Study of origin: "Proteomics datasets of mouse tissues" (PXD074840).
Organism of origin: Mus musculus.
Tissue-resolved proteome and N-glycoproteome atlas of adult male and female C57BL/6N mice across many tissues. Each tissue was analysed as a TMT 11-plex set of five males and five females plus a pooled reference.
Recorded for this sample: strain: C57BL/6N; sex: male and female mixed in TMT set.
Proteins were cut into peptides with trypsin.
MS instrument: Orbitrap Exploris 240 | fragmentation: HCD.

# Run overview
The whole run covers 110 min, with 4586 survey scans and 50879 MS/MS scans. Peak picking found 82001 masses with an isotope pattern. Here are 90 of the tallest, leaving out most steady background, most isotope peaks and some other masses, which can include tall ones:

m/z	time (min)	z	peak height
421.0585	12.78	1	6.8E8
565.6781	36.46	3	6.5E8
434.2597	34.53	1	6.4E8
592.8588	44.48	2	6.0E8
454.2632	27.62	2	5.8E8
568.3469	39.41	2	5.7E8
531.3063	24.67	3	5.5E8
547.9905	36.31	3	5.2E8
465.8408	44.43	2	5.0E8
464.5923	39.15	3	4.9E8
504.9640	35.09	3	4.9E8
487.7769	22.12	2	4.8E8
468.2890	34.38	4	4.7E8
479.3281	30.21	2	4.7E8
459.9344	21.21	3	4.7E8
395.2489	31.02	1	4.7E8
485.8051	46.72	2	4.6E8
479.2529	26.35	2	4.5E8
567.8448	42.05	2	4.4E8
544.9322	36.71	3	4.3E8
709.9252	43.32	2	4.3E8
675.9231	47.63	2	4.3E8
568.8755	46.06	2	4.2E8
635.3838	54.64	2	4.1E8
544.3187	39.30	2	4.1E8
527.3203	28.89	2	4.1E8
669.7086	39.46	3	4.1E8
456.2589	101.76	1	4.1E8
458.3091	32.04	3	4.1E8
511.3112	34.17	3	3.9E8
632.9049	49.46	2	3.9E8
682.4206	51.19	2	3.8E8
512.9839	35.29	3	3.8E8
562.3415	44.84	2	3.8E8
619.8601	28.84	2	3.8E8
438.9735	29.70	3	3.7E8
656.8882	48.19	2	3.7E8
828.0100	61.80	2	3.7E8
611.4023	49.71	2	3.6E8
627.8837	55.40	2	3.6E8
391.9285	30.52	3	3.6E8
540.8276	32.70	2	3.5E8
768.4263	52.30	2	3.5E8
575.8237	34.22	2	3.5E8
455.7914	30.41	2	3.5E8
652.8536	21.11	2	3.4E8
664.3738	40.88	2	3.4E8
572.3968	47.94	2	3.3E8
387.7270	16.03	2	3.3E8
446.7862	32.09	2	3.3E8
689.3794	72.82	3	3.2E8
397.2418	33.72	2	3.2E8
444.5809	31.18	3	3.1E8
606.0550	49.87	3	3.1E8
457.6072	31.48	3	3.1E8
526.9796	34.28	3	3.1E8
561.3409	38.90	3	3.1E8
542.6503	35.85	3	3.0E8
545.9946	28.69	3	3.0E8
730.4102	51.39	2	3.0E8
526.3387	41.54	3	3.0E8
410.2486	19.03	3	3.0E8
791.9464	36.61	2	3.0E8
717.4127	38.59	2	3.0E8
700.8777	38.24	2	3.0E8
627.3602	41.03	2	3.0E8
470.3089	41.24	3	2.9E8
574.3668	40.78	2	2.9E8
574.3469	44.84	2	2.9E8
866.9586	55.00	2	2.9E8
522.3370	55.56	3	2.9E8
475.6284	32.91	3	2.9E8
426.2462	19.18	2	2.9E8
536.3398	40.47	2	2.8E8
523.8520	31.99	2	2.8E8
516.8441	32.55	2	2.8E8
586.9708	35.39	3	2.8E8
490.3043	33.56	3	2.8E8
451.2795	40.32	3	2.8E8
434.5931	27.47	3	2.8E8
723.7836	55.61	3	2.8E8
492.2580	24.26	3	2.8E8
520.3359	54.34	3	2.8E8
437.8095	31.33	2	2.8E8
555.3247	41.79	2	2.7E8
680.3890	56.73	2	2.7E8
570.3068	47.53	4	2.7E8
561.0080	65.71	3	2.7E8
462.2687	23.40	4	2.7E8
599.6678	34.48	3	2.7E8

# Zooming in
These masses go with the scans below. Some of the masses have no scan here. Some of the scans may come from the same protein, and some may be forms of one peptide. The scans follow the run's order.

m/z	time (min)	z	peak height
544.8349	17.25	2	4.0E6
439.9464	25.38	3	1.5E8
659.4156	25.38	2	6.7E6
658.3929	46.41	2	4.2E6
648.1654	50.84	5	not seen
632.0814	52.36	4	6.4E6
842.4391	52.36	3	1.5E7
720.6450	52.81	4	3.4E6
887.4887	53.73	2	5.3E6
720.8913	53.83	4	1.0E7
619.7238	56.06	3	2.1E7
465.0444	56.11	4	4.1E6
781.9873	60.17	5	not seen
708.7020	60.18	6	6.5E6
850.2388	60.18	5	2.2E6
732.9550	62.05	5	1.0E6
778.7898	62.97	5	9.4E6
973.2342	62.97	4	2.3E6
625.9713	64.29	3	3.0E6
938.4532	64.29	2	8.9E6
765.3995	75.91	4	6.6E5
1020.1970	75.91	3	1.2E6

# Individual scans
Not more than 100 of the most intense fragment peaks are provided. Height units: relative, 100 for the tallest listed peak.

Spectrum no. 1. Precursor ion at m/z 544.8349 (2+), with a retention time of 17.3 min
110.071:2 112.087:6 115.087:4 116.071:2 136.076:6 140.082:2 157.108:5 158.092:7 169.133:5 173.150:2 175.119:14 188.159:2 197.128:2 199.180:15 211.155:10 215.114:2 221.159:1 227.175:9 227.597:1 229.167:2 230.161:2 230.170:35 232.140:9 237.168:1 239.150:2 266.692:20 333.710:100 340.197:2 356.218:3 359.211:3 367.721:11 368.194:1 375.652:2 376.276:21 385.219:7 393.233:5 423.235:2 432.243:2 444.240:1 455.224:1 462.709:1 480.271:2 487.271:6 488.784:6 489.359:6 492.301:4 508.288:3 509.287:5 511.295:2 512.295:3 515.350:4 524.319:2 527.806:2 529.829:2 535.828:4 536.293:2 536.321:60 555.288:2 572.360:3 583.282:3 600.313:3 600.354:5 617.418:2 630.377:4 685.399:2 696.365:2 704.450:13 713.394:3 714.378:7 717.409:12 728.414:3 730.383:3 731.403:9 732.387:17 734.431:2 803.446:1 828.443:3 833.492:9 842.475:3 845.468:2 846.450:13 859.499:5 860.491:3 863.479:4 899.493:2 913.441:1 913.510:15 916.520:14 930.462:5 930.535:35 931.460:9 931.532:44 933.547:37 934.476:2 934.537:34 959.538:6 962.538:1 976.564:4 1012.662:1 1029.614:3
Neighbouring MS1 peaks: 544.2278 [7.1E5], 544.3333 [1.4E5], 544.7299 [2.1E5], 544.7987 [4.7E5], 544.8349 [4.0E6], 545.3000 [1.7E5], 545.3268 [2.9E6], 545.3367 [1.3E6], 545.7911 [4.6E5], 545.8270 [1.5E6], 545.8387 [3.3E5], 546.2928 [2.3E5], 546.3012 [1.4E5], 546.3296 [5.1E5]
Assignment: RVESQLK(tmt) [70%] or other [30%]
Protein: Aspartate aminotransferase, mitochondrial (Got2, P05202), if the peptide is right
Peak identities: 536.321 (precursor-NH3 2+) | 230.170 (tag ion) | 376.276 (y1) | 704.450 (y4) | 833.492 (y5) | 385.219 (b3) | 489.359 (y2) | 112.087 (R-NH3 immonium) | 535.828 (precursor-H2O 2+) | 583.282 (b5-NH3) | 600.313 (b5) | 713.394 (b6) | 685.399 (a6) | 617.418 (y3) | 239.150 (b2-NH3) | 696.365 (b6-NH3) | 368.194 (b3-NH3) | 455.224 (b4-NH3)

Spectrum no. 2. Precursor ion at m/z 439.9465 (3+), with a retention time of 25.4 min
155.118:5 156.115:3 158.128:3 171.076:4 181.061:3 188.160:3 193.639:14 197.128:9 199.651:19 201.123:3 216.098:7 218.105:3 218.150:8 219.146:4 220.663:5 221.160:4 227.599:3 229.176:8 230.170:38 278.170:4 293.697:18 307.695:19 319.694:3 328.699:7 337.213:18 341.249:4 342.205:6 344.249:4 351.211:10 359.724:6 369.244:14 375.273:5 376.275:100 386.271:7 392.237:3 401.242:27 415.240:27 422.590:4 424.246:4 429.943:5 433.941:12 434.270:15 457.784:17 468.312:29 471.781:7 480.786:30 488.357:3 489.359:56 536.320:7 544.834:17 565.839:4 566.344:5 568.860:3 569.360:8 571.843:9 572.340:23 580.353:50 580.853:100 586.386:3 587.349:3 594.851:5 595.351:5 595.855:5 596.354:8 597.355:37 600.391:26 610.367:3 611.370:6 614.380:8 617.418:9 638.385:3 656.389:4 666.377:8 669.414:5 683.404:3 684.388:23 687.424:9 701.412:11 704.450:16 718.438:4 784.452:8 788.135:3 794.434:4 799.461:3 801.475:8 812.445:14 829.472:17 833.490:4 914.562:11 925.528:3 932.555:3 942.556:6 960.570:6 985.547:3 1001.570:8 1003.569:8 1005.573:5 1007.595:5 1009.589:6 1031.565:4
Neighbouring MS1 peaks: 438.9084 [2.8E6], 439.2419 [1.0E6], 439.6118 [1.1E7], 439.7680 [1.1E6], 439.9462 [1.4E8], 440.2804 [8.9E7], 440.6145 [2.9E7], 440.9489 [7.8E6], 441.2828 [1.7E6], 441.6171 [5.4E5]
Assignment: (tmt)-RVESQLK(tmt) [99%]
Protein: Aspartate aminotransferase, mitochondrial (Got2, P05202)
Peak identities: 376.275 (y1) | 489.359 (y2) | 230.170 (tag ion) | 597.355 (b3-NH3) | 468.312 (b2-NH3) | 415.240 (b5 2+) | 600.391 (y3-NH3) | 684.388 (b4-NH3) | 307.695 (b3 2+) | 829.472 (b5) | 704.450 (y4) | 434.270 (precursor-NH3 3+) | 812.445 (b5-NH3) | 193.639 (b1 2+) | 433.941 (precursor-H2O 3+) | 701.412 (b4) | 914.562 (a6) | 351.211 (b4 2+) | 687.424 (y4-NH3) | 617.418 (y3) | 801.475 (a5) | 614.380 (b3) | 471.781 (b6 2+) | 386.271 (b1) | 216.098 (internal SQ) | 942.556 (b6) | 342.205 (b4-H2O 2+) | 833.490 (y5) | 586.386 (a3) | 932.555 (y6) | 925.528 (b6-NH3) | 683.404 (b4-H2O)

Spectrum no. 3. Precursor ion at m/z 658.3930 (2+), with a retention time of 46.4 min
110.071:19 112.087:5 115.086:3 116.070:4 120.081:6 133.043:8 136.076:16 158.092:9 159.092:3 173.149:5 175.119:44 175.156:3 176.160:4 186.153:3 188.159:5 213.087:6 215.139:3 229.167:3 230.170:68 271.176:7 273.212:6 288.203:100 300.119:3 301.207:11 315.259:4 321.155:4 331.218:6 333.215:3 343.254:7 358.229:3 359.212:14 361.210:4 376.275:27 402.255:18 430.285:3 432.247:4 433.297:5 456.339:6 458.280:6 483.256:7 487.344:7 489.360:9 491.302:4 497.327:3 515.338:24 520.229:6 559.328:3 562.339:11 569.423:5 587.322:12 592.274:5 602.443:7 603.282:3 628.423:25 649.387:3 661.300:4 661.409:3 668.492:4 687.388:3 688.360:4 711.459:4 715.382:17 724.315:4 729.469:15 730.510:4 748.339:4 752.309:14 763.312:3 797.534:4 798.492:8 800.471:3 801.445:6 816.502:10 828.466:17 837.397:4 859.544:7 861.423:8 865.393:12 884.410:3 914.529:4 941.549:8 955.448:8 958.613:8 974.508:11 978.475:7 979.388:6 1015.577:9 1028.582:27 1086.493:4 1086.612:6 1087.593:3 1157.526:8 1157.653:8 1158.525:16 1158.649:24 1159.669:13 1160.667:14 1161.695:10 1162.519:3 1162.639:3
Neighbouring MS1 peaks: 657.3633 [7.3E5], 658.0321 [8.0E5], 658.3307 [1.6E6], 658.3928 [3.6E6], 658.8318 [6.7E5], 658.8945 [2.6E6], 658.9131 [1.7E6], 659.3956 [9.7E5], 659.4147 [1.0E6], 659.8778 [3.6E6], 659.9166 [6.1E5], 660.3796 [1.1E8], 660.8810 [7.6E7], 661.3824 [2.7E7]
Assignment: (tmt)-ATILTSPDLR [99%]
Protein: Aspartate aminotransferase, mitochondrial (Got2, P05202)
Peak identities: 288.203 (y2) | 230.170 (tag ion) | 175.119 (y1) | 1028.582 (b8) | 628.423 (b4) | 515.338 (b3) | 402.255 (b2) | 729.469 (b5) | 301.207 (b1) | 816.502 (b6) | 1015.577 (y9) | 158.092 (y1-NH3) | 798.492 (b6-H2O) | 483.256 (y4-NH3) | 271.176 (y2-NH3) | 487.344 (a3) | 273.212 (a1) | 801.445 (y7) | 112.087 (R-NH3 immonium) | 711.459 (b5-H2O) | 688.360 (y6) | 914.529 (y8) | 497.327 (b3-H2O) | 300.119 (internal SPD) | 649.387 (precursor-H2O 2+)

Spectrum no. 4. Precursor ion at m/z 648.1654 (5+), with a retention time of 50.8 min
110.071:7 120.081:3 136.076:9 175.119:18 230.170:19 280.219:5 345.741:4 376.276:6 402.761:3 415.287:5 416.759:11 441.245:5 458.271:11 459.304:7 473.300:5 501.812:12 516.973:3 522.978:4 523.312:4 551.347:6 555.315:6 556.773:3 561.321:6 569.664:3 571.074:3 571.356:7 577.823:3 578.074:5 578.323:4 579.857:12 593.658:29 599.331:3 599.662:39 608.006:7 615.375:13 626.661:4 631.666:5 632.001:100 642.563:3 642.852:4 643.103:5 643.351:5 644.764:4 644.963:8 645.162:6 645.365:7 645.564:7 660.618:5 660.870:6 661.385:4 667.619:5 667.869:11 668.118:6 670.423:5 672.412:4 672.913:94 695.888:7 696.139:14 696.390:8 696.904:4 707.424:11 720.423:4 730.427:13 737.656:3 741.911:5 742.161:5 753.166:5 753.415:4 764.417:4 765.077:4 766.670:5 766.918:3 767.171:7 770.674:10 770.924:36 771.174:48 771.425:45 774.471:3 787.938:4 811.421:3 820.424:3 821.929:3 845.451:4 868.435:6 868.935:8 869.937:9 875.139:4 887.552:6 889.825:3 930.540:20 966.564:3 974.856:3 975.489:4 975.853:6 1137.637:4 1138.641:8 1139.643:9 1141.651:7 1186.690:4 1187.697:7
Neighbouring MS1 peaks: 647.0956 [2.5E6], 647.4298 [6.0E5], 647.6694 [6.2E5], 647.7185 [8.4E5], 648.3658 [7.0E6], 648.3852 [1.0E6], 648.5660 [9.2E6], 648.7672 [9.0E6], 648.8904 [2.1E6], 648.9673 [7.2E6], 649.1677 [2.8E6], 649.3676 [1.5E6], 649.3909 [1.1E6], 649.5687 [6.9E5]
Assignment: (tmt)-K(tmt)MNLGVGAYRDDNGK(tmt)PYVLPSVR [90%]
Protein: Aspartate aminotransferase, mitochondrial (Got2, P05202)
Peak identities: 672.913 (y10 2+) | 593.658 (b12 3+) | 930.540 (y8) | 230.170 (tag ion) | 175.119 (y1) | 615.375 (b8 2+) | 501.812 (b5 2+) | 579.857 (b7 2+) | 458.271 (y4) | 416.759 (b3 2+) | 136.076 (Y immonium) | 644.963 (precursor-NH3 5+ isotope) | 645.365 (precursor-NH3 5+ 3rd isotope) | 571.356 (y5) | 645.162 (precursor-NH3 5+ 2nd isotope) | 555.315 (b11 3+) | 551.347 (b6 2+) | 631.666 (b13 3+) | 441.245 (y4-NH3) | 473.300 (b4 2+) | 670.423 (y6) | 696.904 (b9 2+) | 644.764 (precursor-NH3 5+) | 516.973 (b10 3+)

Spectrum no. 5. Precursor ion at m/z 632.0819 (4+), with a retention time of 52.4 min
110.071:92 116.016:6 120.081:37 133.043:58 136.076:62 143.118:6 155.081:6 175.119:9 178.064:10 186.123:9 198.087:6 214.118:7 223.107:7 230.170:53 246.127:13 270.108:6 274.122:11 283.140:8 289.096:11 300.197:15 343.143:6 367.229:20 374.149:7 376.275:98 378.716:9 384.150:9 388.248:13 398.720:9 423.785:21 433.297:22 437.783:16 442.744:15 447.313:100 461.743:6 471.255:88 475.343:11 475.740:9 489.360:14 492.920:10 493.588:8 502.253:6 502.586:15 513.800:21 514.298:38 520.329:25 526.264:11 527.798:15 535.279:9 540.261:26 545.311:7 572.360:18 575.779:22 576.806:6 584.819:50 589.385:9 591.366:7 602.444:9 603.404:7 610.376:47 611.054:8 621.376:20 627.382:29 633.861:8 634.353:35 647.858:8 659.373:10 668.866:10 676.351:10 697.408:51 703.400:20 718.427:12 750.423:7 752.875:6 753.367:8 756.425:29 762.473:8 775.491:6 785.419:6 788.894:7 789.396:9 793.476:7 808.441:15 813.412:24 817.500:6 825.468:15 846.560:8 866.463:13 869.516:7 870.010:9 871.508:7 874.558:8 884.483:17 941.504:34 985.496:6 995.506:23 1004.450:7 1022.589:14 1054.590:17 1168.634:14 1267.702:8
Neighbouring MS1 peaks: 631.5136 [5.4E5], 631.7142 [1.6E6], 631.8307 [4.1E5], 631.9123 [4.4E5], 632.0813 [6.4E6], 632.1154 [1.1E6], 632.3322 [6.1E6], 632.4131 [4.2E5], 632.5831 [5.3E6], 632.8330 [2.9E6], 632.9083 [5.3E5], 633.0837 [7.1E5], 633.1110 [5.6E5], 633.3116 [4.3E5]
Assignment: (tmt)-HFIEQGINVC(cam)LC(cam)QSYAK(tmt) [99%]
Protein: Aspartate aminotransferase, mitochondrial (Got2, P05202)
Peak identities: 447.313 (y2) | 376.275 (y1) | 110.071 (H immonium) | 471.255 (b6 2+) | 136.076 (Y immonium) | 133.043 (C(cam) immonium) | 230.170 (tag ion) | 697.408 (y4) | 584.819 (b8 2+) | 610.376 (y3) | 514.298 (b2) | 120.081 (F immonium) | 634.353 (b9 2+) | 941.504 (b6) | 627.382 (b3) | 756.425 (b4) | 367.229 (b1) | 1054.590 (b7) | 884.483 (b5) | 825.468 (y5) | 527.798 (b7 2+) | 442.744 (b5 2+) | 808.441 (y5-NH3) | 1168.634 (b8) | 246.127 (internal C(cam)L-CO) | 274.122 (internal C(cam)L) | 289.096 (internal C(cam)Q) | 186.123 (internal NV-CO) | 378.716 (b4 2+) | 1267.702 (b9) | 214.118 (internal NV) | 374.149 (internal NVC(cam)) | 985.496 (y6)
Apparently also in the isolation window: (tmt)-K(tmt)MGVPYC(cam)IIK(tmt), charge 3, m/z 632.72; its peaks: 489.360 (y2) | 602.444 (y3) | 762.473 (y4) | 775.491 (b3) | 874.558 (b4) | 1022.589 (y6)

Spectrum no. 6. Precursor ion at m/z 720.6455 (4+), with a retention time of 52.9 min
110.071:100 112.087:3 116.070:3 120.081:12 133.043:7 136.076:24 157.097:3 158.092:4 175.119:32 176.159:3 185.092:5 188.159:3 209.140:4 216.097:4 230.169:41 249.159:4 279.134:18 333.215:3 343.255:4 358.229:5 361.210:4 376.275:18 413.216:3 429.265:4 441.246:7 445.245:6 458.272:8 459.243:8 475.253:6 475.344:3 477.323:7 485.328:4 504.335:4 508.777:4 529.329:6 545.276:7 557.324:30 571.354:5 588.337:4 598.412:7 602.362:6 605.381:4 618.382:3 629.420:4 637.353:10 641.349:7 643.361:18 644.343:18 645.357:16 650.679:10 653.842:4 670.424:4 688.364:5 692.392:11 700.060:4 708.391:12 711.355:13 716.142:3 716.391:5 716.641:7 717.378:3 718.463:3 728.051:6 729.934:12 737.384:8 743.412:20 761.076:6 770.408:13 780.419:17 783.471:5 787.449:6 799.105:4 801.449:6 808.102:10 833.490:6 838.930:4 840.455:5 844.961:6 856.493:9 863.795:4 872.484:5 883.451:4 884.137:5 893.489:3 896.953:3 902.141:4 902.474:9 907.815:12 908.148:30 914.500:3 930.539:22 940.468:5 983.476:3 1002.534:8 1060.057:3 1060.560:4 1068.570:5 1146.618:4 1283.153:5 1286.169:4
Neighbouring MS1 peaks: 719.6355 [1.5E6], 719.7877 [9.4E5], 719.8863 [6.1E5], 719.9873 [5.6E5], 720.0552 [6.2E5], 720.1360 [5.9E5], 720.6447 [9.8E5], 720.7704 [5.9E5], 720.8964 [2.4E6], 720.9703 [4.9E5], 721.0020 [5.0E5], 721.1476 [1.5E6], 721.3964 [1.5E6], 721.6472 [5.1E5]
Against scan 4, this peptide measures about 357.24 Da lighter. Recurring here: scan 4's y1, y4, y5, y6 and y8.
Assignment: (tmt)-MNLGVGAYRDDNGK(tmt)PYVLPSVR [99%]
Protein: Aspartate aminotransferase, mitochondrial (Got2, P05202)
Peak identities: 230.169 (tag ion) | 175.119 (y1) | 136.076 (Y immonium) | 930.539 (y8) | 645.357 (b4) | 711.355 (b11 2+) | 770.408 (b17 3+) | 729.934 (y11 2+) | 808.102 (b18 3+) | 650.679 (b14 3+) | 458.272 (y4) | 737.384 (b16 3+) | 716.641 (precursor-NH3 4+ isotope) | 441.246 (y4-NH3) | 801.449 (b6) | 833.490 (y7) | 475.253 (b2) | 787.449 (y12 2+) | 529.329 (internal NGK(tmt)) | 844.961 (y13 2+) | 716.391 (precursor-NH3 4+) | 1068.570 (y17 2+) | 872.484 (b7) | 840.455 (b19 3+) | 571.354 (y5) | 1060.560 (y17-NH3 2+ isotope) | 588.337 (b3) | 361.210 (b1) | 670.424 (y6) | 158.092 (y1-NH3) | 1146.618 (y19 2+) | 653.842 (b10 2+) | 112.087 (R-NH3 immonium) | 716.142 (precursor-H2O 4+) | 914.500 (y14-NH3 2+) | 618.382 (internal K(tmt)PY) | 333.215 (a1) | 1060.057 (y17-NH3 2+)

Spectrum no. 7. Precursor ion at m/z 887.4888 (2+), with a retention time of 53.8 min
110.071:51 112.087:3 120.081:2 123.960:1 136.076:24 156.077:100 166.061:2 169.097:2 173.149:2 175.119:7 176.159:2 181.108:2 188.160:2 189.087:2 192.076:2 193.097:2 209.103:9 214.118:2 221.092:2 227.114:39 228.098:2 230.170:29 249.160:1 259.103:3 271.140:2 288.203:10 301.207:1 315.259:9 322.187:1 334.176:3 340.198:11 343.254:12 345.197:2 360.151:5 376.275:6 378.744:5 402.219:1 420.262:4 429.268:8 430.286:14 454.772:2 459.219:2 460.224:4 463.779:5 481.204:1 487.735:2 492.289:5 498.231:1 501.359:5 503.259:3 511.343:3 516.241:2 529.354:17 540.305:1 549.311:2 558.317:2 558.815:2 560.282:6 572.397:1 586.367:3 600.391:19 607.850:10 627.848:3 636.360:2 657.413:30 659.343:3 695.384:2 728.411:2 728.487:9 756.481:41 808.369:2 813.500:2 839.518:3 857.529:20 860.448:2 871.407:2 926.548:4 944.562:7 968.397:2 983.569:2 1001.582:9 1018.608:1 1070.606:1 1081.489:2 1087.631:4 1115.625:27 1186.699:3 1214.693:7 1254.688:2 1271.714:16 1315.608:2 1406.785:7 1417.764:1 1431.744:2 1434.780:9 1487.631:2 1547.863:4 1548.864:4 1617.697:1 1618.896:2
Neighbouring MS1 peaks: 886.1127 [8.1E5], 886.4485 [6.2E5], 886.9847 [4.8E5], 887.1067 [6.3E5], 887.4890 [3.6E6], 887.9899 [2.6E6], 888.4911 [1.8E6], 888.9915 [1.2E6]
Assignment: (tmt)-ISVAGVTSGNVGYLAH [99%]
Protein: Aspartate aminotransferase, mitochondrial (Got2, P05202)
Peak identities: 156.077 (y1) | 110.071 (H immonium) | 756.481 (b6) | 227.114 (y2) | 657.413 (b5) | 230.170 (tag ion) | 1115.625 (b10) | 136.076 (Y immonium) | 857.529 (b7) | 600.391 (b4) | 529.354 (b3) | 1271.714 (b12) | 430.286 (b2) | 343.254 (b1) | 340.198 (y3) | 209.103 (y2-H2O) | 1001.582 (b9) | 728.487 (a6) | 1434.780 (b13) | 315.259 (a1) | 1214.693 (b11) | 1406.785 (a13) | 944.562 (b8) | 560.282 (y5) | 360.151 (internal TSGN) | 501.359 (a3) | 1087.631 (a10) | 1548.864 (b14 isotope) | 926.548 (b8-H2O) | 1547.863 (b14) | 839.518 (b7-H2O) | 511.343 (b3-H2O) | 334.176 (internal GYL) | 503.259 (y4) | 1186.699 (a11) | 259.103 (internal SGN) | 214.118 (internal NV) | 983.569 (b9-H2O) | 271.140 (internal GNV) | 193.097 (internal GY-CO) | 1254.688 (b12-NH3) | 1618.896 (b15) | 221.092 (internal GY) | 189.087 (internal TS) | 572.397 (a4) | 322.187 (y3-H2O)

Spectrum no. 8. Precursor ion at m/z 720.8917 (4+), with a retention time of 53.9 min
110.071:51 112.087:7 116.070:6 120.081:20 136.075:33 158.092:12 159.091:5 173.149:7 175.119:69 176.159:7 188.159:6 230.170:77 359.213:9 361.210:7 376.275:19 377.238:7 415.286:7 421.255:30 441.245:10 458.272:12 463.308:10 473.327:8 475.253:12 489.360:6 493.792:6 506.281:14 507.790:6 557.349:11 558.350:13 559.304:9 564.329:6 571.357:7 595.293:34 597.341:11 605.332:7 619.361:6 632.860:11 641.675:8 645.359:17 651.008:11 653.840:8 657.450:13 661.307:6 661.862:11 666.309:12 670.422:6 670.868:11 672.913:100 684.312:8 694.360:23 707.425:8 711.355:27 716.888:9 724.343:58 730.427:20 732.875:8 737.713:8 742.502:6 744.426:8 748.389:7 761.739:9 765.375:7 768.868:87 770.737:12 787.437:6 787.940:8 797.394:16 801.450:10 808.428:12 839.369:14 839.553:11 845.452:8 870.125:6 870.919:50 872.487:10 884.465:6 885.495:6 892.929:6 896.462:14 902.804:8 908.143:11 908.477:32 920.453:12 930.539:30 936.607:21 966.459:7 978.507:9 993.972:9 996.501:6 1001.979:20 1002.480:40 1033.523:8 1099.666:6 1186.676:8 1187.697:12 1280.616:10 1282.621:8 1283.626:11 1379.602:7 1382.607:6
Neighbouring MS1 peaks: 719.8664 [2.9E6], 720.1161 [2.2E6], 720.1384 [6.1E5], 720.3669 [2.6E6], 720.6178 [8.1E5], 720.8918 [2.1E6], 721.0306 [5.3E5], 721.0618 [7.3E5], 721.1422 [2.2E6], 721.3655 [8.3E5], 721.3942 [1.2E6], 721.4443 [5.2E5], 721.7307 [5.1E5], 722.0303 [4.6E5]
Compared with scan 6, the neutral mass is about 0.98 Da heavier. Shared peaks include that scan's b7, b10 2+, b11 2+, y1, y4, y5, y6 and y8. Moved by the same mass, divided by the ion's charge: scan 6's b14 3+ to 651.008, b16 3+ to 737.713, b17 3+ to 770.737, b18 3+ to 808.428, y11 2+ to 730.427.
Assignment: (tmt)-MNLGVGAYRDDN(deam)GK(tmt)PYVLPSVR [99%]
Protein: Aspartate aminotransferase, mitochondrial (Got2, P05202)
Peak identities: 672.913 (y10 2+) | 768.868 (b12 2+) | 230.170 (tag ion) | 175.119 (y1) | 136.075 (Y immonium) | 930.539 (y8) | 711.355 (b11 2+) | 730.427 (y11 2+) | 645.359 (b4) | 158.092 (y1-NH3) | 458.272 (y4) | 770.737 (b17 3+) | 808.428 (b18 3+) | 475.253 (b2) | 651.008 (b14 3+) | 801.450 (b6) | 441.245 (y4-NH3) | 872.487 (b7) | 653.840 (b10 2+) | 845.452 (y13 2+) | 744.426 (b5) | 787.940 (y12 2+) | 737.713 (b16 3+) | 112.087 (R-NH3 immonium) | 571.357 (y5) | 361.210 (b1) | 670.422 (y6)

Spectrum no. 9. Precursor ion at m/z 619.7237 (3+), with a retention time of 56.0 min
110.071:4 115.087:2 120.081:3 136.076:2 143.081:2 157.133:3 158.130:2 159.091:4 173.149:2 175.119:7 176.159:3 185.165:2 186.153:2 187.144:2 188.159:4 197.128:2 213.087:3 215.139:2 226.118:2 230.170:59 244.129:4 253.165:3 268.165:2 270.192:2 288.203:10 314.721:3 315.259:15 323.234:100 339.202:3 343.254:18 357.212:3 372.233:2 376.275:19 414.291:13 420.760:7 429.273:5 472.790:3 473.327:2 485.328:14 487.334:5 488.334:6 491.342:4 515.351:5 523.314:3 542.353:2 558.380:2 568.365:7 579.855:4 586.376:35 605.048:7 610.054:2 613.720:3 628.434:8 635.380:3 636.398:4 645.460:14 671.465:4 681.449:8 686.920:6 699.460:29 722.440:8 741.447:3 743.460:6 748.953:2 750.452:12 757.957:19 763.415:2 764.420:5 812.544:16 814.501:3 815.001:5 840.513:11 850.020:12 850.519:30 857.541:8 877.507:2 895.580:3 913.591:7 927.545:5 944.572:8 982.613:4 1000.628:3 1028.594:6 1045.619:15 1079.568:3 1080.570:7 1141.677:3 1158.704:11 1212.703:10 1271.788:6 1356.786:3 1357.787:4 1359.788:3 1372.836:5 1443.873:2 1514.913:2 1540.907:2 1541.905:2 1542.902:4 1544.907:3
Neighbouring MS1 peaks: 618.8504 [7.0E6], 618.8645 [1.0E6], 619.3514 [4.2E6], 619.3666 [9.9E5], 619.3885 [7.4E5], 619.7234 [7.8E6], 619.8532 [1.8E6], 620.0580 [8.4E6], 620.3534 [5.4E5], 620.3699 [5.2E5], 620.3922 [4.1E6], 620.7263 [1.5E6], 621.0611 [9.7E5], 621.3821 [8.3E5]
Assignment: (tmt)-IAATILTSPDLRK(tmt) [99%]
Protein: Aspartate aminotransferase, mitochondrial (Got2, P05202)
Peak identities: 323.234 (y3 2+) | 230.170 (tag ion) | 586.376 (b4) | 699.460 (b5) | 757.957 (y12 2+) | 376.275 (y1) | 343.254 (b1) | 812.544 (b6) | 315.259 (a1) | 1045.619 (y7) | 645.460 (y3) | 485.328 (b3) | 414.291 (b2) | 1158.704 (y8) | 840.513 (y5-NH3) | 1212.703 (b10) | 681.449 (b5-H2O) | 857.541 (y5) | 944.572 (y6) | 722.440 (y11 2+) | 628.434 (y3-NH3) | 913.591 (b7) | 420.760 (y5-NH3 2+) | 568.365 (b4-H2O) | 1028.594 (y7-NH3) | 686.920 (y10 2+) | 1271.788 (y9) | 743.460 (y4-NH3) | 429.273 (y5 2+) | 515.351 (y2-NH3) | 1372.836 (y10) | 927.545 (y6-NH3) | 579.855 (y8 2+) | 244.129 (internal AAT) | 982.613 (b8-H2O) | 671.465 (a5) | 636.398 (y9 2+) | 357.212 (internal AATI) | 613.720 (precursor-H2O 3+) | 895.580 (b7-H2O) | 741.447 (b12 2+) | 1000.628 (b8) | 523.314 (y7 2+) | 1141.677 (y8-NH3) | 472.790 (y6 2+) | 213.087 (internal PD) | 314.721 (y3-NH3 2+) | 115.087 (internal AA-CO) | 1514.913 (y12) | 372.233 (y4-NH3 2+) | 197.128 (internal TI-H2O) | 215.139 (internal TI) | 558.380 (a4) | 226.118 (internal AAT-H2O) | 1443.873 (y11) | 187.144 (internal TI-CO) | 270.192 (internal LR) | 748.953 (y12-H2O 2+) | 143.081 (internal AA)

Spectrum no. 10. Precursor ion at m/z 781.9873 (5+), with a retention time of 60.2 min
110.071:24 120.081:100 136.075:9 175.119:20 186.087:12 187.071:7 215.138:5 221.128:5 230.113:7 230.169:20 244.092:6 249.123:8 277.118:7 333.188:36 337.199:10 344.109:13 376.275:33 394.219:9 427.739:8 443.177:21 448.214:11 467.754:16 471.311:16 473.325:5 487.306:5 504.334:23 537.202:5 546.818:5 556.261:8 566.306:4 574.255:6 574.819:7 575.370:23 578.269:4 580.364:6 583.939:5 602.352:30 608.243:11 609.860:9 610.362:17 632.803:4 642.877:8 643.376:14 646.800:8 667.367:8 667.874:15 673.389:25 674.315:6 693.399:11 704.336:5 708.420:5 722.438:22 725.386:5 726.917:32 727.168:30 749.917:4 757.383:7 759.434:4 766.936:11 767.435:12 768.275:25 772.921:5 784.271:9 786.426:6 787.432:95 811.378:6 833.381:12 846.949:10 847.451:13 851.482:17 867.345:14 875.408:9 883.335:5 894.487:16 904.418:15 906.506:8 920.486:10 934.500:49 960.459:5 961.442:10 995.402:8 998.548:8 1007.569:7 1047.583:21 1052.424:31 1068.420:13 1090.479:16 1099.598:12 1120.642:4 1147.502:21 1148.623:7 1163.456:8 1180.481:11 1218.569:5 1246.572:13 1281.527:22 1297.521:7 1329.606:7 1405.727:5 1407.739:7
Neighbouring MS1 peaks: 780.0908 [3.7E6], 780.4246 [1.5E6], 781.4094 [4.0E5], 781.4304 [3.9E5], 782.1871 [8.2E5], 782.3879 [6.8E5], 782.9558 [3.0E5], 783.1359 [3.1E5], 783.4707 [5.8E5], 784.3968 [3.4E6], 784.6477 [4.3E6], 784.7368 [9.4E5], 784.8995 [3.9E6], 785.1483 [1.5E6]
Assignment: (tmt)-EGSSHNWQHITDQIGM(ox)FC(cam)FTGLK(tmt)PEQVER [90%]
Protein: Aspartate aminotransferase, mitochondrial (Got2, P05202)
Peak identities: 120.081 (F immonium) | 110.071 (H immonium) | 230.169 (tag ion) | 175.119 (y1) | 847.451 (y12 2+ isotope) | 767.435 (y11 2+ isotope) | 693.399 (y10 2+) | 766.936 (y11 2+) | 846.949 (y12 2+) | 920.486 (y13 2+) | 875.408 (b13 2+) | 642.877 (y9 2+) | 646.800 (b9 2+) | 757.383 (y6) | 811.378 (b12 2+) | 960.459 (b15 2+) | 583.939 (b13 3+) | 578.269 (b8 2+)

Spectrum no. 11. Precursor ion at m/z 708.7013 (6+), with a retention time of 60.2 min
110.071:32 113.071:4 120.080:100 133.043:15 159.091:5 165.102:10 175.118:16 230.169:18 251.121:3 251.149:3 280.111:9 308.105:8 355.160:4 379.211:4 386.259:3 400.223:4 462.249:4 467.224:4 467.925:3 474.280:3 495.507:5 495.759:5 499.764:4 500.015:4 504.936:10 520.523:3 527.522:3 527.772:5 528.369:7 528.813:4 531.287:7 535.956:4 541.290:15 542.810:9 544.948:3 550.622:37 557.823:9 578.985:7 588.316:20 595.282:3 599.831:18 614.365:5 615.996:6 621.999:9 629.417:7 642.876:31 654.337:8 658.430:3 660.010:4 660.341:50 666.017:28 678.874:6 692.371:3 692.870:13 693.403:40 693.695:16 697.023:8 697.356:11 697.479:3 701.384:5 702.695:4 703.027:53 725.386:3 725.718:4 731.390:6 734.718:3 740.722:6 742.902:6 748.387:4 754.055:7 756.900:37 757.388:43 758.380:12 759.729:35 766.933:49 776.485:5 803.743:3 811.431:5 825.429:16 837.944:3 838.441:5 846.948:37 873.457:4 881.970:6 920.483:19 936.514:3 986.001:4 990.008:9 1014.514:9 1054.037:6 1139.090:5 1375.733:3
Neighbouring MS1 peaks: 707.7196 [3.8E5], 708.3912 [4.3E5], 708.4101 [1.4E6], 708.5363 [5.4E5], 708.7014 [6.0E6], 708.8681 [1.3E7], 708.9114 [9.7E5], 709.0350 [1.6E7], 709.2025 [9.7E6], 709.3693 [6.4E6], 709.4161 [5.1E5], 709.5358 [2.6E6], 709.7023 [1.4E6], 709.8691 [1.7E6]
Against scan 10, the neutral mass is about 341.26 Da heavier. Shared peaks include that scan's y1, y6, y9 2+, y10 2+, y11 2+, y12 2+ and y13 2+.
Assignment: (tmt)-K(tmt)EGSSHNWQHITDQIGMFC(cam)FTGLK(tmt)PEQVER [98%]
Protein: Aspartate aminotransferase, mitochondrial (Got2, P05202)
Peak identities: 120.080 (F immonium) | 703.027 (b14 3+) | 766.933 (y11 2+) | 757.388 (y6) | 693.403 (y10 2+) | 756.900 (b9 2+) | 550.622 (b10 3+) | 846.948 (y12 2+) | 759.729 (b16 3+) | 110.071 (H immonium) | 642.876 (y9 2+) | 588.316 (b11 3+) | 920.483 (y13 2+) | 230.169 (tag ion) | 599.831 (b7 2+) | 175.118 (y1) | 825.429 (b10 2+) | 133.043 (C(cam) immonium) | 692.870 (b8 2+) | 504.936 (b9 3+) | 557.823 (y7 2+) | 1014.514 (y15 2+) | 621.999 (b12 3+) | 542.810 (b6 2+) | 280.111 (internal FC(cam)-CO) | 990.008 (b13 2+) | 308.105 (internal FC(cam)) | 528.369 (internal GLK(tmt)) | 629.417 (internal TGLK(tmt)) | 531.287 (y4) | 1054.037 (b14 2+) | 740.722 (b15 3+) | 881.970 (b11 2+) | 614.365 (y8 2+) | 1139.090 (b16 2+) | 838.441 (y12-NH3 2+) | 159.091 (W immonium) | 462.249 (b8 3+) | 355.160 (internal PEQ) | 400.223 (b7 3+) | 986.001 (y14 2+) | 379.211 (internal QHI) | 467.224 (internal HITD) | 748.387 (b9-NH3 2+) | 873.457 (b11-NH3 2+) | 251.149 (internal HI) | 474.280 (b5 2+) | 837.944 (y12-H2O 2+)

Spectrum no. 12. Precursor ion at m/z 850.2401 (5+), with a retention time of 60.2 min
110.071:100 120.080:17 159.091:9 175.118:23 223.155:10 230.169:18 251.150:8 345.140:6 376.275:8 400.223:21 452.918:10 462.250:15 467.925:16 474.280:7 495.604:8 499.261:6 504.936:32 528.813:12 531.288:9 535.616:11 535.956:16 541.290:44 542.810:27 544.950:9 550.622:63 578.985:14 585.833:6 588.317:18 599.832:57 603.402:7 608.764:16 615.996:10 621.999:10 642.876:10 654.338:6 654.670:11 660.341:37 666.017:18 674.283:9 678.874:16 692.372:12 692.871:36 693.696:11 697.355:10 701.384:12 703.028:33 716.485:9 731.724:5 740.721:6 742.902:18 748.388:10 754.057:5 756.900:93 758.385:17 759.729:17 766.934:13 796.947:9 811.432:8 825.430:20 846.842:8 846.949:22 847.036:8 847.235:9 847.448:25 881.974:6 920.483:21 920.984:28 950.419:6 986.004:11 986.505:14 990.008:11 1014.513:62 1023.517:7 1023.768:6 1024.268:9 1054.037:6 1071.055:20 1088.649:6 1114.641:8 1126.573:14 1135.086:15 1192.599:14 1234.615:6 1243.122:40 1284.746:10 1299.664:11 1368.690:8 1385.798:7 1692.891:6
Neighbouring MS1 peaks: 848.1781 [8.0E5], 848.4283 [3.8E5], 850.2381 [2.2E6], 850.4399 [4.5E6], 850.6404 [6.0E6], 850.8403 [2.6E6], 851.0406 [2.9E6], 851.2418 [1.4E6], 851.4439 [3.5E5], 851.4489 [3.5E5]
The same neutral mass as scan 11, in a different charge state and at about the same time. Shared peaks include that scan's y1, y4, y9 2+, y11 2+, y12 2+, y13 2+, y14 2+ and y15 2+.
Assignment: (tmt)-K(tmt)EGSSHNWQHITDQIGMFC(cam)FTGLK(tmt)PEQVER [99%]
Protein: Aspartate aminotransferase, mitochondrial (Got2, P05202)
Peak identities: 110.071 (H immonium) | 756.900 (b9 2+) | 550.622 (b10 3+) | 1014.513 (y15 2+) | 599.832 (b7 2+) | 1243.122 (y19 2+) | 692.871 (b8 2+) | 703.028 (b14 3+) | 504.936 (b9 3+) | 920.984 (y13 2+ isotope) | 542.810 (b6 2+) | 847.448 (y12 2+ isotope) | 175.118 (y1) | 846.949 (y12 2+) | 920.483 (y13 2+) | 400.223 (b7 3+) | 1071.055 (y16 2+) | 825.430 (b10 2+) | 230.169 (tag ion) | 588.317 (b11 3+) | 120.080 (F immonium) | 759.729 (b16 3+) | 1135.086 (y17 2+) | 462.250 (b8 3+) | 986.505 (y14 2+ isotope) | 1126.573 (y17-NH3 2+) | 1192.599 (y18 2+) | 766.934 (y11 2+) | 1299.664 (y20 2+) | 990.008 (b13 2+) | 986.004 (y14 2+) | 1284.746 (y9) | 642.876 (y9 2+) | 223.155 (internal HI-CO) | 748.388 (b9-NH3 2+) | 621.999 (b12 3+) | 159.091 (W immonium) | 531.288 (y4) | 847.235 (precursor-NH3 5+ 2nd isotope) | 847.036 (precursor-NH3 5+ isotope) | 1114.641 (y7) | 846.842 (precursor-NH3 5+) | 251.150 (internal HI) | 1385.798 (y10) | 474.280 (b5 2+) | 740.721 (b15 3+) | 345.140 (internal TDQ) | 1054.037 (b14 2+) | 1234.615 (y19-NH3 2+) | 881.974 (b11 2+) | 1692.891 (y12)

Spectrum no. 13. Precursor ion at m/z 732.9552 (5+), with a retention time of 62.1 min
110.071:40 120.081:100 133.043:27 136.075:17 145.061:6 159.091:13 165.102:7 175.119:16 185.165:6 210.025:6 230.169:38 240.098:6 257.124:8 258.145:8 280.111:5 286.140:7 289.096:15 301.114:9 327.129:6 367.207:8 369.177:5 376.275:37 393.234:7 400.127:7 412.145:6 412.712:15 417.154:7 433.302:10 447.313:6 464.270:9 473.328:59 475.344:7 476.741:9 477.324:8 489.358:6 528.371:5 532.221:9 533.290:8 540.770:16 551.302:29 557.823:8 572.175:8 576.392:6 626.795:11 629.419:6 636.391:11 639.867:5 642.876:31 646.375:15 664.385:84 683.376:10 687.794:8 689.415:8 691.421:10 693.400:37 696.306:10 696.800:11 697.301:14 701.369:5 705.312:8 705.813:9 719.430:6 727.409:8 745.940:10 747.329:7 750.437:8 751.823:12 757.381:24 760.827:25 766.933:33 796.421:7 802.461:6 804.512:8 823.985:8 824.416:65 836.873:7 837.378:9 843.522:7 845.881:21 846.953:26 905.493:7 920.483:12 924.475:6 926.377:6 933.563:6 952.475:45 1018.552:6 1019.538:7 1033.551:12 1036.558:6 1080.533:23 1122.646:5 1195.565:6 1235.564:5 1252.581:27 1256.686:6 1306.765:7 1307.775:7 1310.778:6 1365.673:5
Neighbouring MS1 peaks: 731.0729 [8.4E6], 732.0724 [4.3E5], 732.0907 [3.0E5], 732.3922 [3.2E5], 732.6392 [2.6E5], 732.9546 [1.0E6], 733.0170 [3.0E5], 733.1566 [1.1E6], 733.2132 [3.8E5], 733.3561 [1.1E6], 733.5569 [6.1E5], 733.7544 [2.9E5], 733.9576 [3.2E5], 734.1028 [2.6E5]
Against scan 10, the neutral mass is about 245.16 Da lighter. Shared peaks include that scan's y1, y6, y9 2+, y10 2+, y11 2+, y12 2+ and y13 2+.
Assignment: EGSSHNWQHITDQIGMFC(cam)FTGLK(tmt)PEQVER [90%]
Protein: Aspartate aminotransferase, mitochondrial (Got2, P05202)
Peak identities: 120.081 (F immonium) | 110.071 (H immonium) | 230.169 (tag ion) | 693.400 (y10 2+) | 766.933 (y11 2+) | 642.876 (y9 2+) | 133.043 (C(cam) immonium) | 846.953 (y12 2+) | 760.827 (b13 2+) | 757.381 (y6) | 845.881 (b15 2+) | 175.119 (y1) | 697.301 (b12 2+ isotope) | 159.091 (W immonium) | 751.823 (b13-H2O 2+) | 920.483 (y13 2+) | 696.800 (b12 2+) | 532.221 (b9 2+) | 837.378 (b15-H2O 2+ isotope) | 557.823 (y7 2+) | 687.794 (b12-H2O 2+) | 836.873 (b15-H2O 2+) | 926.377 (b8) | 629.419 (internal TGLK(tmt)) | 528.371 (internal GLK(tmt))

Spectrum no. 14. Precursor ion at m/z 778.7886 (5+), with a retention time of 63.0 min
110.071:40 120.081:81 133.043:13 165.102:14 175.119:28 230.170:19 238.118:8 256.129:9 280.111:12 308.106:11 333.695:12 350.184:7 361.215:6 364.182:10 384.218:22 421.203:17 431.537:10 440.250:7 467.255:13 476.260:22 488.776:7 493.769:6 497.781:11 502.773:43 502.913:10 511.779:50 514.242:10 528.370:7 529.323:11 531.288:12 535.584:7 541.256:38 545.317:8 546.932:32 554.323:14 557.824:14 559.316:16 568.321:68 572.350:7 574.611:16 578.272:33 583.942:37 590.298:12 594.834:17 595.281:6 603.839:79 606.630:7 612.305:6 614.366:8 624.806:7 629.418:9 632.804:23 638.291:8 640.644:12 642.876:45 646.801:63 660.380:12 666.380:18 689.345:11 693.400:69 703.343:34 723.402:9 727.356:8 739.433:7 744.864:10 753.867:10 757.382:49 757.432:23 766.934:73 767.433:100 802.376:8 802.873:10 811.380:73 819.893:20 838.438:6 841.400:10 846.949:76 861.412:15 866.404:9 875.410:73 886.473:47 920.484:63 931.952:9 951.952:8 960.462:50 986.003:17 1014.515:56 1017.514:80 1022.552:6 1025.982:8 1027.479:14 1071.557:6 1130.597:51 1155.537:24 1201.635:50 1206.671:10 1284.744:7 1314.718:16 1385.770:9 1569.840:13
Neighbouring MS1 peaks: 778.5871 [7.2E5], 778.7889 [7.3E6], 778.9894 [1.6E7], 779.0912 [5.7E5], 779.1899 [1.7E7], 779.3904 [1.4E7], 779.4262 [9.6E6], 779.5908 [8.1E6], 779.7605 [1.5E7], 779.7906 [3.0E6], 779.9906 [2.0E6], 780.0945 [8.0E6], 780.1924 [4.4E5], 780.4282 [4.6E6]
Compared with scan 13, the neutral mass is about 229.17 Da heavier. The peaks in common include scan 13's y1, y6, y7 2+, y9 2+, y10 2+, y11 2+, y12 2+ and y13 2+. Shifted by that mass, divided by the ion's charge: scan 13's b8 to 1155.537, b9 2+ to 646.801, b12 2+ to 811.380, b13 2+ to 875.410, b15 2+ to 960.462.
Assignment: (tmt)-EGSSHNWQHITDQIGMFC(cam)FTGLK(tmt)PEQVER [99%]
Protein: Aspartate aminotransferase, mitochondrial (Got2, P05202)
Peak identities: 767.433 (y11 2+ isotope) | 120.081 (F immonium) | 846.949 (y12 2+) | 766.934 (y11 2+) | 811.380 (b12 2+) | 875.410 (b13 2+) | 693.400 (y10 2+) | 920.484 (y13 2+) | 646.801 (b9 2+) | 1014.515 (y15 2+) | 960.462 (b15 2+) | 757.382 (y6) | 642.876 (y9 2+) | 110.071 (H immonium) | 541.256 (b12 3+) | 583.942 (b13 3+) | 703.343 (b10 2+) | 578.272 (b8 2+) | 175.119 (y1) | 1155.537 (b8) | 230.170 (tag ion) | 421.203 (b6 2+) | 986.003 (y14 2+) | 1027.479 (b7) | 557.824 (y7 2+) | 133.043 (C(cam) immonium) | 590.298 (b4) | 531.288 (y4) | 640.644 (b15 3+) | 280.111 (internal FC(cam)-CO) | 308.106 (internal FC(cam)) | 753.867 (b11 2+) | 841.400 (b6) | 514.242 (b7 2+) | 431.537 (b9 3+) | 364.182 (b5 2+) | 744.864 (b11-H2O 2+) | 502.913 (b11 3+) | 802.873 (b12-NH3 2+) | 866.404 (b13-H2O 2+) | 931.952 (b14 2+) | 629.418 (internal TGLK(tmt)) | 802.376 (b12-H2O 2+) | 951.952 (b15-NH3 2+) | 614.366 (y8 2+) | 1025.982 (b16 2+) | 727.356 (b5) | 638.291 (b9-NH3 2+) | 528.370 (internal GLK(tmt)) | 1284.744 (y9) | 838.438 (y12-NH3 2+)

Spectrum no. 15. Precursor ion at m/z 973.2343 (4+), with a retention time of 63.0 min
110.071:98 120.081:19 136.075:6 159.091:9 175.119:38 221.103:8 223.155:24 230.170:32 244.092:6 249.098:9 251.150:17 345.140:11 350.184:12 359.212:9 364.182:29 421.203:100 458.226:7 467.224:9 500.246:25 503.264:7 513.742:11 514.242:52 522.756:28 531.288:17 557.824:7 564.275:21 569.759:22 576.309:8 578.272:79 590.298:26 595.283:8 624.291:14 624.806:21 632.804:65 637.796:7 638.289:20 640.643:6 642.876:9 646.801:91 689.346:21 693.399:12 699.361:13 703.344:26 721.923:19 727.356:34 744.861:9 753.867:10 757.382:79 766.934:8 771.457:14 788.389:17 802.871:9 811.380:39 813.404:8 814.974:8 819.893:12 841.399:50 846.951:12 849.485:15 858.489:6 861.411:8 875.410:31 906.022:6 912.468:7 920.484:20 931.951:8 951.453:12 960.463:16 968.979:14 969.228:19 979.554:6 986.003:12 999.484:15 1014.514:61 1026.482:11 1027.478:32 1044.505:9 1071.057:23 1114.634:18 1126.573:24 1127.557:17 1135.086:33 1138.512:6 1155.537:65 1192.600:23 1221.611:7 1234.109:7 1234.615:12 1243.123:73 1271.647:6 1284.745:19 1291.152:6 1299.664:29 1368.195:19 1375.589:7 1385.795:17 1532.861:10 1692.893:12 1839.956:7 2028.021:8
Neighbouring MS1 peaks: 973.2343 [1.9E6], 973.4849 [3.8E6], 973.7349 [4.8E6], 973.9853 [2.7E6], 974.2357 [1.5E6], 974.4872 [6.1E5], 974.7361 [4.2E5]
Same neutral mass as scan 14, in a different charge state and at about the same time. Shared peaks include scan 14's y9, y9 2+, y10 2+, y11 2+, y12 2+, y13 2+, y14 2+ and y15 2+.
Assignment: (tmt)-EGSSHNWQHITDQIGMFC(cam)FTGLK(tmt)PEQVER [99%]
Protein: Aspartate aminotransferase, mitochondrial (Got2, P05202)
Peak identities: 421.203 (b6 2+) | 110.071 (H immonium) | 646.801 (b9 2+) | 578.272 (b8 2+) | 757.382 (y6) | 1243.123 (y19 2+) | 1155.537 (b8) | 1014.514 (y15 2+) | 514.242 (b7 2+) | 841.399 (b6) | 811.380 (b12 2+) | 175.119 (y1) | 727.356 (b5) | 1135.086 (y17 2+) | 1027.478 (b7) | 230.170 (tag ion) | 875.410 (b13 2+) | 364.182 (b5 2+) | 1299.664 (y20 2+) | 703.344 (b10 2+) | 590.298 (b4) | 1126.573 (y17-NH3 2+) | 223.155 (internal HI-CO) | 1071.057 (y16 2+) | 1192.600 (y18 2+) | 569.759 (b8-NH3 2+) | 638.289 (b9-NH3 2+) | 920.484 (y13 2+) | 1284.745 (y9) | 969.228 (precursor-NH3 4+ isotope) | 1368.195 (y21 2+) | 120.081 (F immonium) | 1114.634 (y7) | 1385.795 (y10) | 251.150 (internal HI) | 531.288 (y4) | 960.463 (b15 2+) | 999.484 (a7) | 968.979 (precursor-NH3 4+) | 699.361 (a5) | 1692.893 (y12) | 1234.615 (y19-NH3 2+) | 951.453 (b15-H2O 2+) | 986.003 (y14 2+) | 693.399 (y10 2+) | 846.951 (y12 2+) | 345.140 (internal TDQ) | 753.867 (b11 2+) | 1532.861 (y11) | 802.871 (b12-NH3 2+) | 359.212 (b1) | 467.224 (internal HITD) | 642.876 (y9 2+) | 744.861 (b11-H2O 2+) | 159.091 (W immonium) | 2028.021 (y15) | 931.951 (b14 2+) | 766.934 (y11 2+) | 813.404 (a6) | 503.264 (b3) | 637.796 (b9-H2O 2+) | 557.824 (y7 2+) | 458.226 (internal ITDQ) | 1839.956 (y13) | 1234.109 (y19-H2O 2+) | 912.468 (y21 3+) | 1138.512 (b8-NH3) | 1291.152 (y20-NH3 2+) | 640.643 (b15 3+) | 244.092 (internal DQ)

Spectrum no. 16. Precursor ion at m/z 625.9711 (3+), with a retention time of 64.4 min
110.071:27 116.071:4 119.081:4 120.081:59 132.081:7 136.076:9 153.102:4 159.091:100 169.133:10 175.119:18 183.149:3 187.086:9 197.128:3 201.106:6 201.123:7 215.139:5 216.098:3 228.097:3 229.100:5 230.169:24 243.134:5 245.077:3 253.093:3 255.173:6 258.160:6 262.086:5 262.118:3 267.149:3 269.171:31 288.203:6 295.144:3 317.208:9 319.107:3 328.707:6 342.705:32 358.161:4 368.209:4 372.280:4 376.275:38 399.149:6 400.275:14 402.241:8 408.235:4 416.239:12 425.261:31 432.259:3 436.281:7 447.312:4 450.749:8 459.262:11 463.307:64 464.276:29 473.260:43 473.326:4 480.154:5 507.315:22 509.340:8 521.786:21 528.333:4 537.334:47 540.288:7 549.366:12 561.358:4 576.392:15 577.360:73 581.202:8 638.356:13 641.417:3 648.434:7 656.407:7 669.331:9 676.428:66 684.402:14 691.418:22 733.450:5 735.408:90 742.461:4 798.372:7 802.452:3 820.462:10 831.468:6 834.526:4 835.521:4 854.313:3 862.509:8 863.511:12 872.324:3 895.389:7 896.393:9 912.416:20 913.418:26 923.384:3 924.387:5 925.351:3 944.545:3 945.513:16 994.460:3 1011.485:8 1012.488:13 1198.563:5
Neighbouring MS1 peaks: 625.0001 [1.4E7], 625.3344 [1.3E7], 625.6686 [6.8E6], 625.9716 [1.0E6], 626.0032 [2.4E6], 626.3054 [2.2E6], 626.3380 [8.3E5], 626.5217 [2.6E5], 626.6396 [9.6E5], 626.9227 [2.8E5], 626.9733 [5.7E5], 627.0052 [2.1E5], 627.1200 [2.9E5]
Assignment: TC(cam)GFDFSGALEDISK(tmt) [99%]
Protein: Aspartate aminotransferase, mitochondrial (Got2, P05202)
Peak identities: 463.307 (y2) | 120.081 (F immonium) | 376.275 (y1) | 230.169 (tag ion) | 691.418 (y4) | 576.392 (y3) | 820.462 (y5) | 581.202 (b5) | 262.086 (b2) | 872.324 (b8) | 802.452 (y5-H2O) | 854.313 (b8-H2O) | 925.351 (b9-H2O) | 319.107 (b3)

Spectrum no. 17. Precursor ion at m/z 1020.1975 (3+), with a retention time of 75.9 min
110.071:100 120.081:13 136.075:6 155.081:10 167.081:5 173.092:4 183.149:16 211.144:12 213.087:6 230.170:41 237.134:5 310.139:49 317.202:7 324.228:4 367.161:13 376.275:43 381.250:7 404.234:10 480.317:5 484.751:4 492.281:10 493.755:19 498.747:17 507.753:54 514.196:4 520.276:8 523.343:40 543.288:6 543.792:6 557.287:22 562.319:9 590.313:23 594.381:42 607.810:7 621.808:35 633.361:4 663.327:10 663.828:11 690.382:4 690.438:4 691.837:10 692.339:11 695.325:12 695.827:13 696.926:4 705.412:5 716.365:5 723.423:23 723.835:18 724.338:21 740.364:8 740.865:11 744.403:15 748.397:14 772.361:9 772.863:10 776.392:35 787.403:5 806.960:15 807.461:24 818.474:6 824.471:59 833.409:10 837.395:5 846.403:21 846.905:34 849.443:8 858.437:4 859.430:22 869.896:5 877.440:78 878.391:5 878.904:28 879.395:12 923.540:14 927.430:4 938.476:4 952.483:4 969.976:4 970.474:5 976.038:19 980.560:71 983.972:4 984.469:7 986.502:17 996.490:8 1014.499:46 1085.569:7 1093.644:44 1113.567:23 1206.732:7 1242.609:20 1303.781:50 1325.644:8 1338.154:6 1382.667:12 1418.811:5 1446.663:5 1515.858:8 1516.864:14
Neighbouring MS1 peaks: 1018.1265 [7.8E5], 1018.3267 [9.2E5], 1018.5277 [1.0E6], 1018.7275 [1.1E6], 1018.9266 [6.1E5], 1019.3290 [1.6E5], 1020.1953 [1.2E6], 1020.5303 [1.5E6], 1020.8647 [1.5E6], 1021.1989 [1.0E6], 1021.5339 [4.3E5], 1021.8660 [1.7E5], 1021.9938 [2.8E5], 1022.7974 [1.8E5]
Assignment: (tmt)-SSWWTHVEM(ox)GPPDPILGVTEAFK(tmt) [99%]
Protein: Aspartate aminotransferase, mitochondrial (Got2, P05202)
Peak identities: 110.071 (H immonium) | 877.440 (b5) | 980.560 (y7) | 824.471 (y5) | 507.753 (b6 2+) | 1303.781 (y10) | 310.139 (internal PPD) | 1014.499 (b6) | 1093.644 (y8) | 376.275 (y1) | 594.381 (y3) | 230.170 (tag ion) | 523.343 (y2) | 776.392 (b4) | 621.808 (b8 2+) | 807.461 (y13 2+ isotope) | 723.423 (y4) | 1113.567 (b7) | 590.313 (b3) | 859.430 (b5-H2O) | 557.287 (b7 2+) | 724.338 (b10 2+ isotope) | 1242.609 (b8) | 723.835 (b10 2+) | 498.747 (b6-H2O 2+) | 986.502 (a6) | 183.149 (internal PI-CO) | 806.960 (y13 2+) | 1516.864 (y12 isotope) | 923.540 (y6) | 748.397 (a4) | 120.081 (F immonium) | 695.827 (b9 2+ isotope) | 367.161 (internal GPPD) | 211.144 (internal PI) | 695.325 (b9 2+) | 1382.667 (b10-CH4SO) | 404.234 (b2) | 772.863 (b11 2+ isotope) | 155.081 (internal GP) | 562.319 (a3) | 772.361 (b11 2+) | 520.276 (internal PPDPI) | 849.443 (a5) | 1325.644 (b9-CH4SO) | 1515.858 (y12) | 996.490 (b6-H2O) | 317.202 (b1) | 381.250 (internal PILG) | 1206.732 (y9) | 1085.569 (a7) | 213.087 (internal PD) | 1446.663 (b10) | 480.317 (internal PILGV) | 705.412 (y4-H2O) | 237.134 (internal HV) | 1418.811 (y11) | 324.228 (internal PIL) | 633.361 (internal PPDPIL)

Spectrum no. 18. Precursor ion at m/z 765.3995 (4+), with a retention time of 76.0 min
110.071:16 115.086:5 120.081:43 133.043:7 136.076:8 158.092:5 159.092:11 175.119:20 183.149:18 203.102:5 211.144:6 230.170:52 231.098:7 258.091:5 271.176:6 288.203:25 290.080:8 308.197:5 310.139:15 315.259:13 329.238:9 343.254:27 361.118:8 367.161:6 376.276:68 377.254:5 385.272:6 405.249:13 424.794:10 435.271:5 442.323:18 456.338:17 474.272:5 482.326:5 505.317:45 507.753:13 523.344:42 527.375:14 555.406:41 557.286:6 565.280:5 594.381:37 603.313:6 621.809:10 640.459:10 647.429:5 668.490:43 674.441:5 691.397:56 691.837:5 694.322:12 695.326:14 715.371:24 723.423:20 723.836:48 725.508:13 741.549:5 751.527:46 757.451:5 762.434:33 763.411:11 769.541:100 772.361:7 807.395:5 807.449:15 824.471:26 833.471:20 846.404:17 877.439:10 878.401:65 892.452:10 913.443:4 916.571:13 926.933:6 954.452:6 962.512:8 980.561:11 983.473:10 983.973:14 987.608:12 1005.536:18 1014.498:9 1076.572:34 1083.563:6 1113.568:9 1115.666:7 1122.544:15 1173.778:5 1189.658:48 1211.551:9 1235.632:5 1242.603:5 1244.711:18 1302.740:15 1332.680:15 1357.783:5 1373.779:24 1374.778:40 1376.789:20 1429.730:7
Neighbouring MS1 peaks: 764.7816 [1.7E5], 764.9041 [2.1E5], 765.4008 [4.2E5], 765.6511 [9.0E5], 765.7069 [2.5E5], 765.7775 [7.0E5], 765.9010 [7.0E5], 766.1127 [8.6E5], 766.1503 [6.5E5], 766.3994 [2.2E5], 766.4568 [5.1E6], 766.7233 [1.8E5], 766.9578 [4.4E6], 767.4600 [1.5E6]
Same neutral mass as scan 17, in a different charge state and at about the same time. Recurring here: that scan's b10 2+, b11 2+, y1, y2, y3, y4, y5 and y7.
Assignment: (tmt)-SSWWTHVEM(ox)GPPDPILGVTEAFK(tmt) [99%]
Protein: Aspartate aminotransferase, mitochondrial (Got2, P05202)
Peak identities: 376.276 (y1) | 878.401 (b13 2+) | 230.170 (tag ion) | 723.836 (b10 2+) | 120.081 (F immonium) | 523.344 (y2) | 594.381 (y3) | 824.471 (y5) | 723.423 (y4) | 110.071 (H immonium) | 807.449 (y5-NH3) | 310.139 (internal PPD) | 695.326 (b9 2+) | 983.973 (b15 2+ isotope) | 507.753 (b6 2+) | 159.092 (W immonium) | 980.561 (y7) | 621.809 (b8 2+) | 877.439 (b5) | 983.473 (b15 2+) | 1014.498 (b6) | 1113.568 (b7) | 772.361 (b11 2+) | 926.933 (b14 2+) | 557.286 (b7 2+) | 367.161 (internal GPPD) | 1242.603 (b8)

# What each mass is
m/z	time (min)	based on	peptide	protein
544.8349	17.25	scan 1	RVESQLK(tmt) (uncertain)	Got2, if the peptide is right
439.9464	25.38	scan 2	(tmt)-RVESQLK(tmt)	Got2
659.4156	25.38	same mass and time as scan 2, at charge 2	(tmt)-RVESQLK(tmt)	Got2
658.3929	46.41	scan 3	(tmt)-ATILTSPDLR	Got2
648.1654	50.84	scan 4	(tmt)-K(tmt)MNLGVGAYRDDNGK(tmt)PYVLPSVR	Got2
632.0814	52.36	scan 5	(tmt)-HFIEQGINVC(cam)LC(cam)QSYAK(tmt)	Got2
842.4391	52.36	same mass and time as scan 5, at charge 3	(tmt)-HFIEQGINVC(cam)LC(cam)QSYAK(tmt)	Got2
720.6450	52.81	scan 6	(tmt)-MNLGVGAYRDDNGK(tmt)PYVLPSVR	Got2
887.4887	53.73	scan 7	(tmt)-ISVAGVTSGNVGYLAH	Got2
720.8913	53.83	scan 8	(tmt)-MNLGVGAYRDDN(deam)GK(tmt)PYVLPSVR	Got2
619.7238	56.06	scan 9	(tmt)-IAATILTSPDLRK(tmt)	Got2
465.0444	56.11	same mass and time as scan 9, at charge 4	(tmt)-IAATILTSPDLRK(tmt)	Got2
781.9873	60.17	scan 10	(tmt)-EGSSHNWQHITDQIGM(ox)FC(cam)FTGLK(tmt)PEQVER	Got2
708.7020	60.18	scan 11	(tmt)-K(tmt)EGSSHNWQHITDQIGMFC(cam)FTGLK(tmt)PEQVER	Got2
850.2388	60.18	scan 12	(tmt)-K(tmt)EGSSHNWQHITDQIGMFC(cam)FTGLK(tmt)PEQVER	Got2
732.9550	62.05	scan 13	EGSSHNWQHITDQIGMFC(cam)FTGLK(tmt)PEQVER	Got2
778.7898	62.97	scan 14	(tmt)-EGSSHNWQHITDQIGMFC(cam)FTGLK(tmt)PEQVER	Got2
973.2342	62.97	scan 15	(tmt)-EGSSHNWQHITDQIGMFC(cam)FTGLK(tmt)PEQVER	Got2
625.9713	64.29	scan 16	TC(cam)GFDFSGALEDISK(tmt)	Got2
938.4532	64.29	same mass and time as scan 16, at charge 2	TC(cam)GFDFSGALEDISK(tmt)	Got2
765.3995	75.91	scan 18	(tmt)-SSWWTHVEM(ox)GPPDPILGVTEAFK(tmt)	Got2
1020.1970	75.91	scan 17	(tmt)-SSWWTHVEM(ox)GPPDPILGVTEAFK(tmt)	Got2

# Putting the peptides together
- Scans 2, 3, 4, 5, 6, 7, 8, 9, 10, 11, 12, 13, 14, 15, 16, 17 and 18: 11 peptides of Aspartate aminotransferase, mitochondrial (Got2, P05202). These scans cover residues 30-52, 59-81, 186-200, 263-279, 303-309, 326-338, 364-393 and 408-423 of its 430 residues. Scan 1 may belong here too.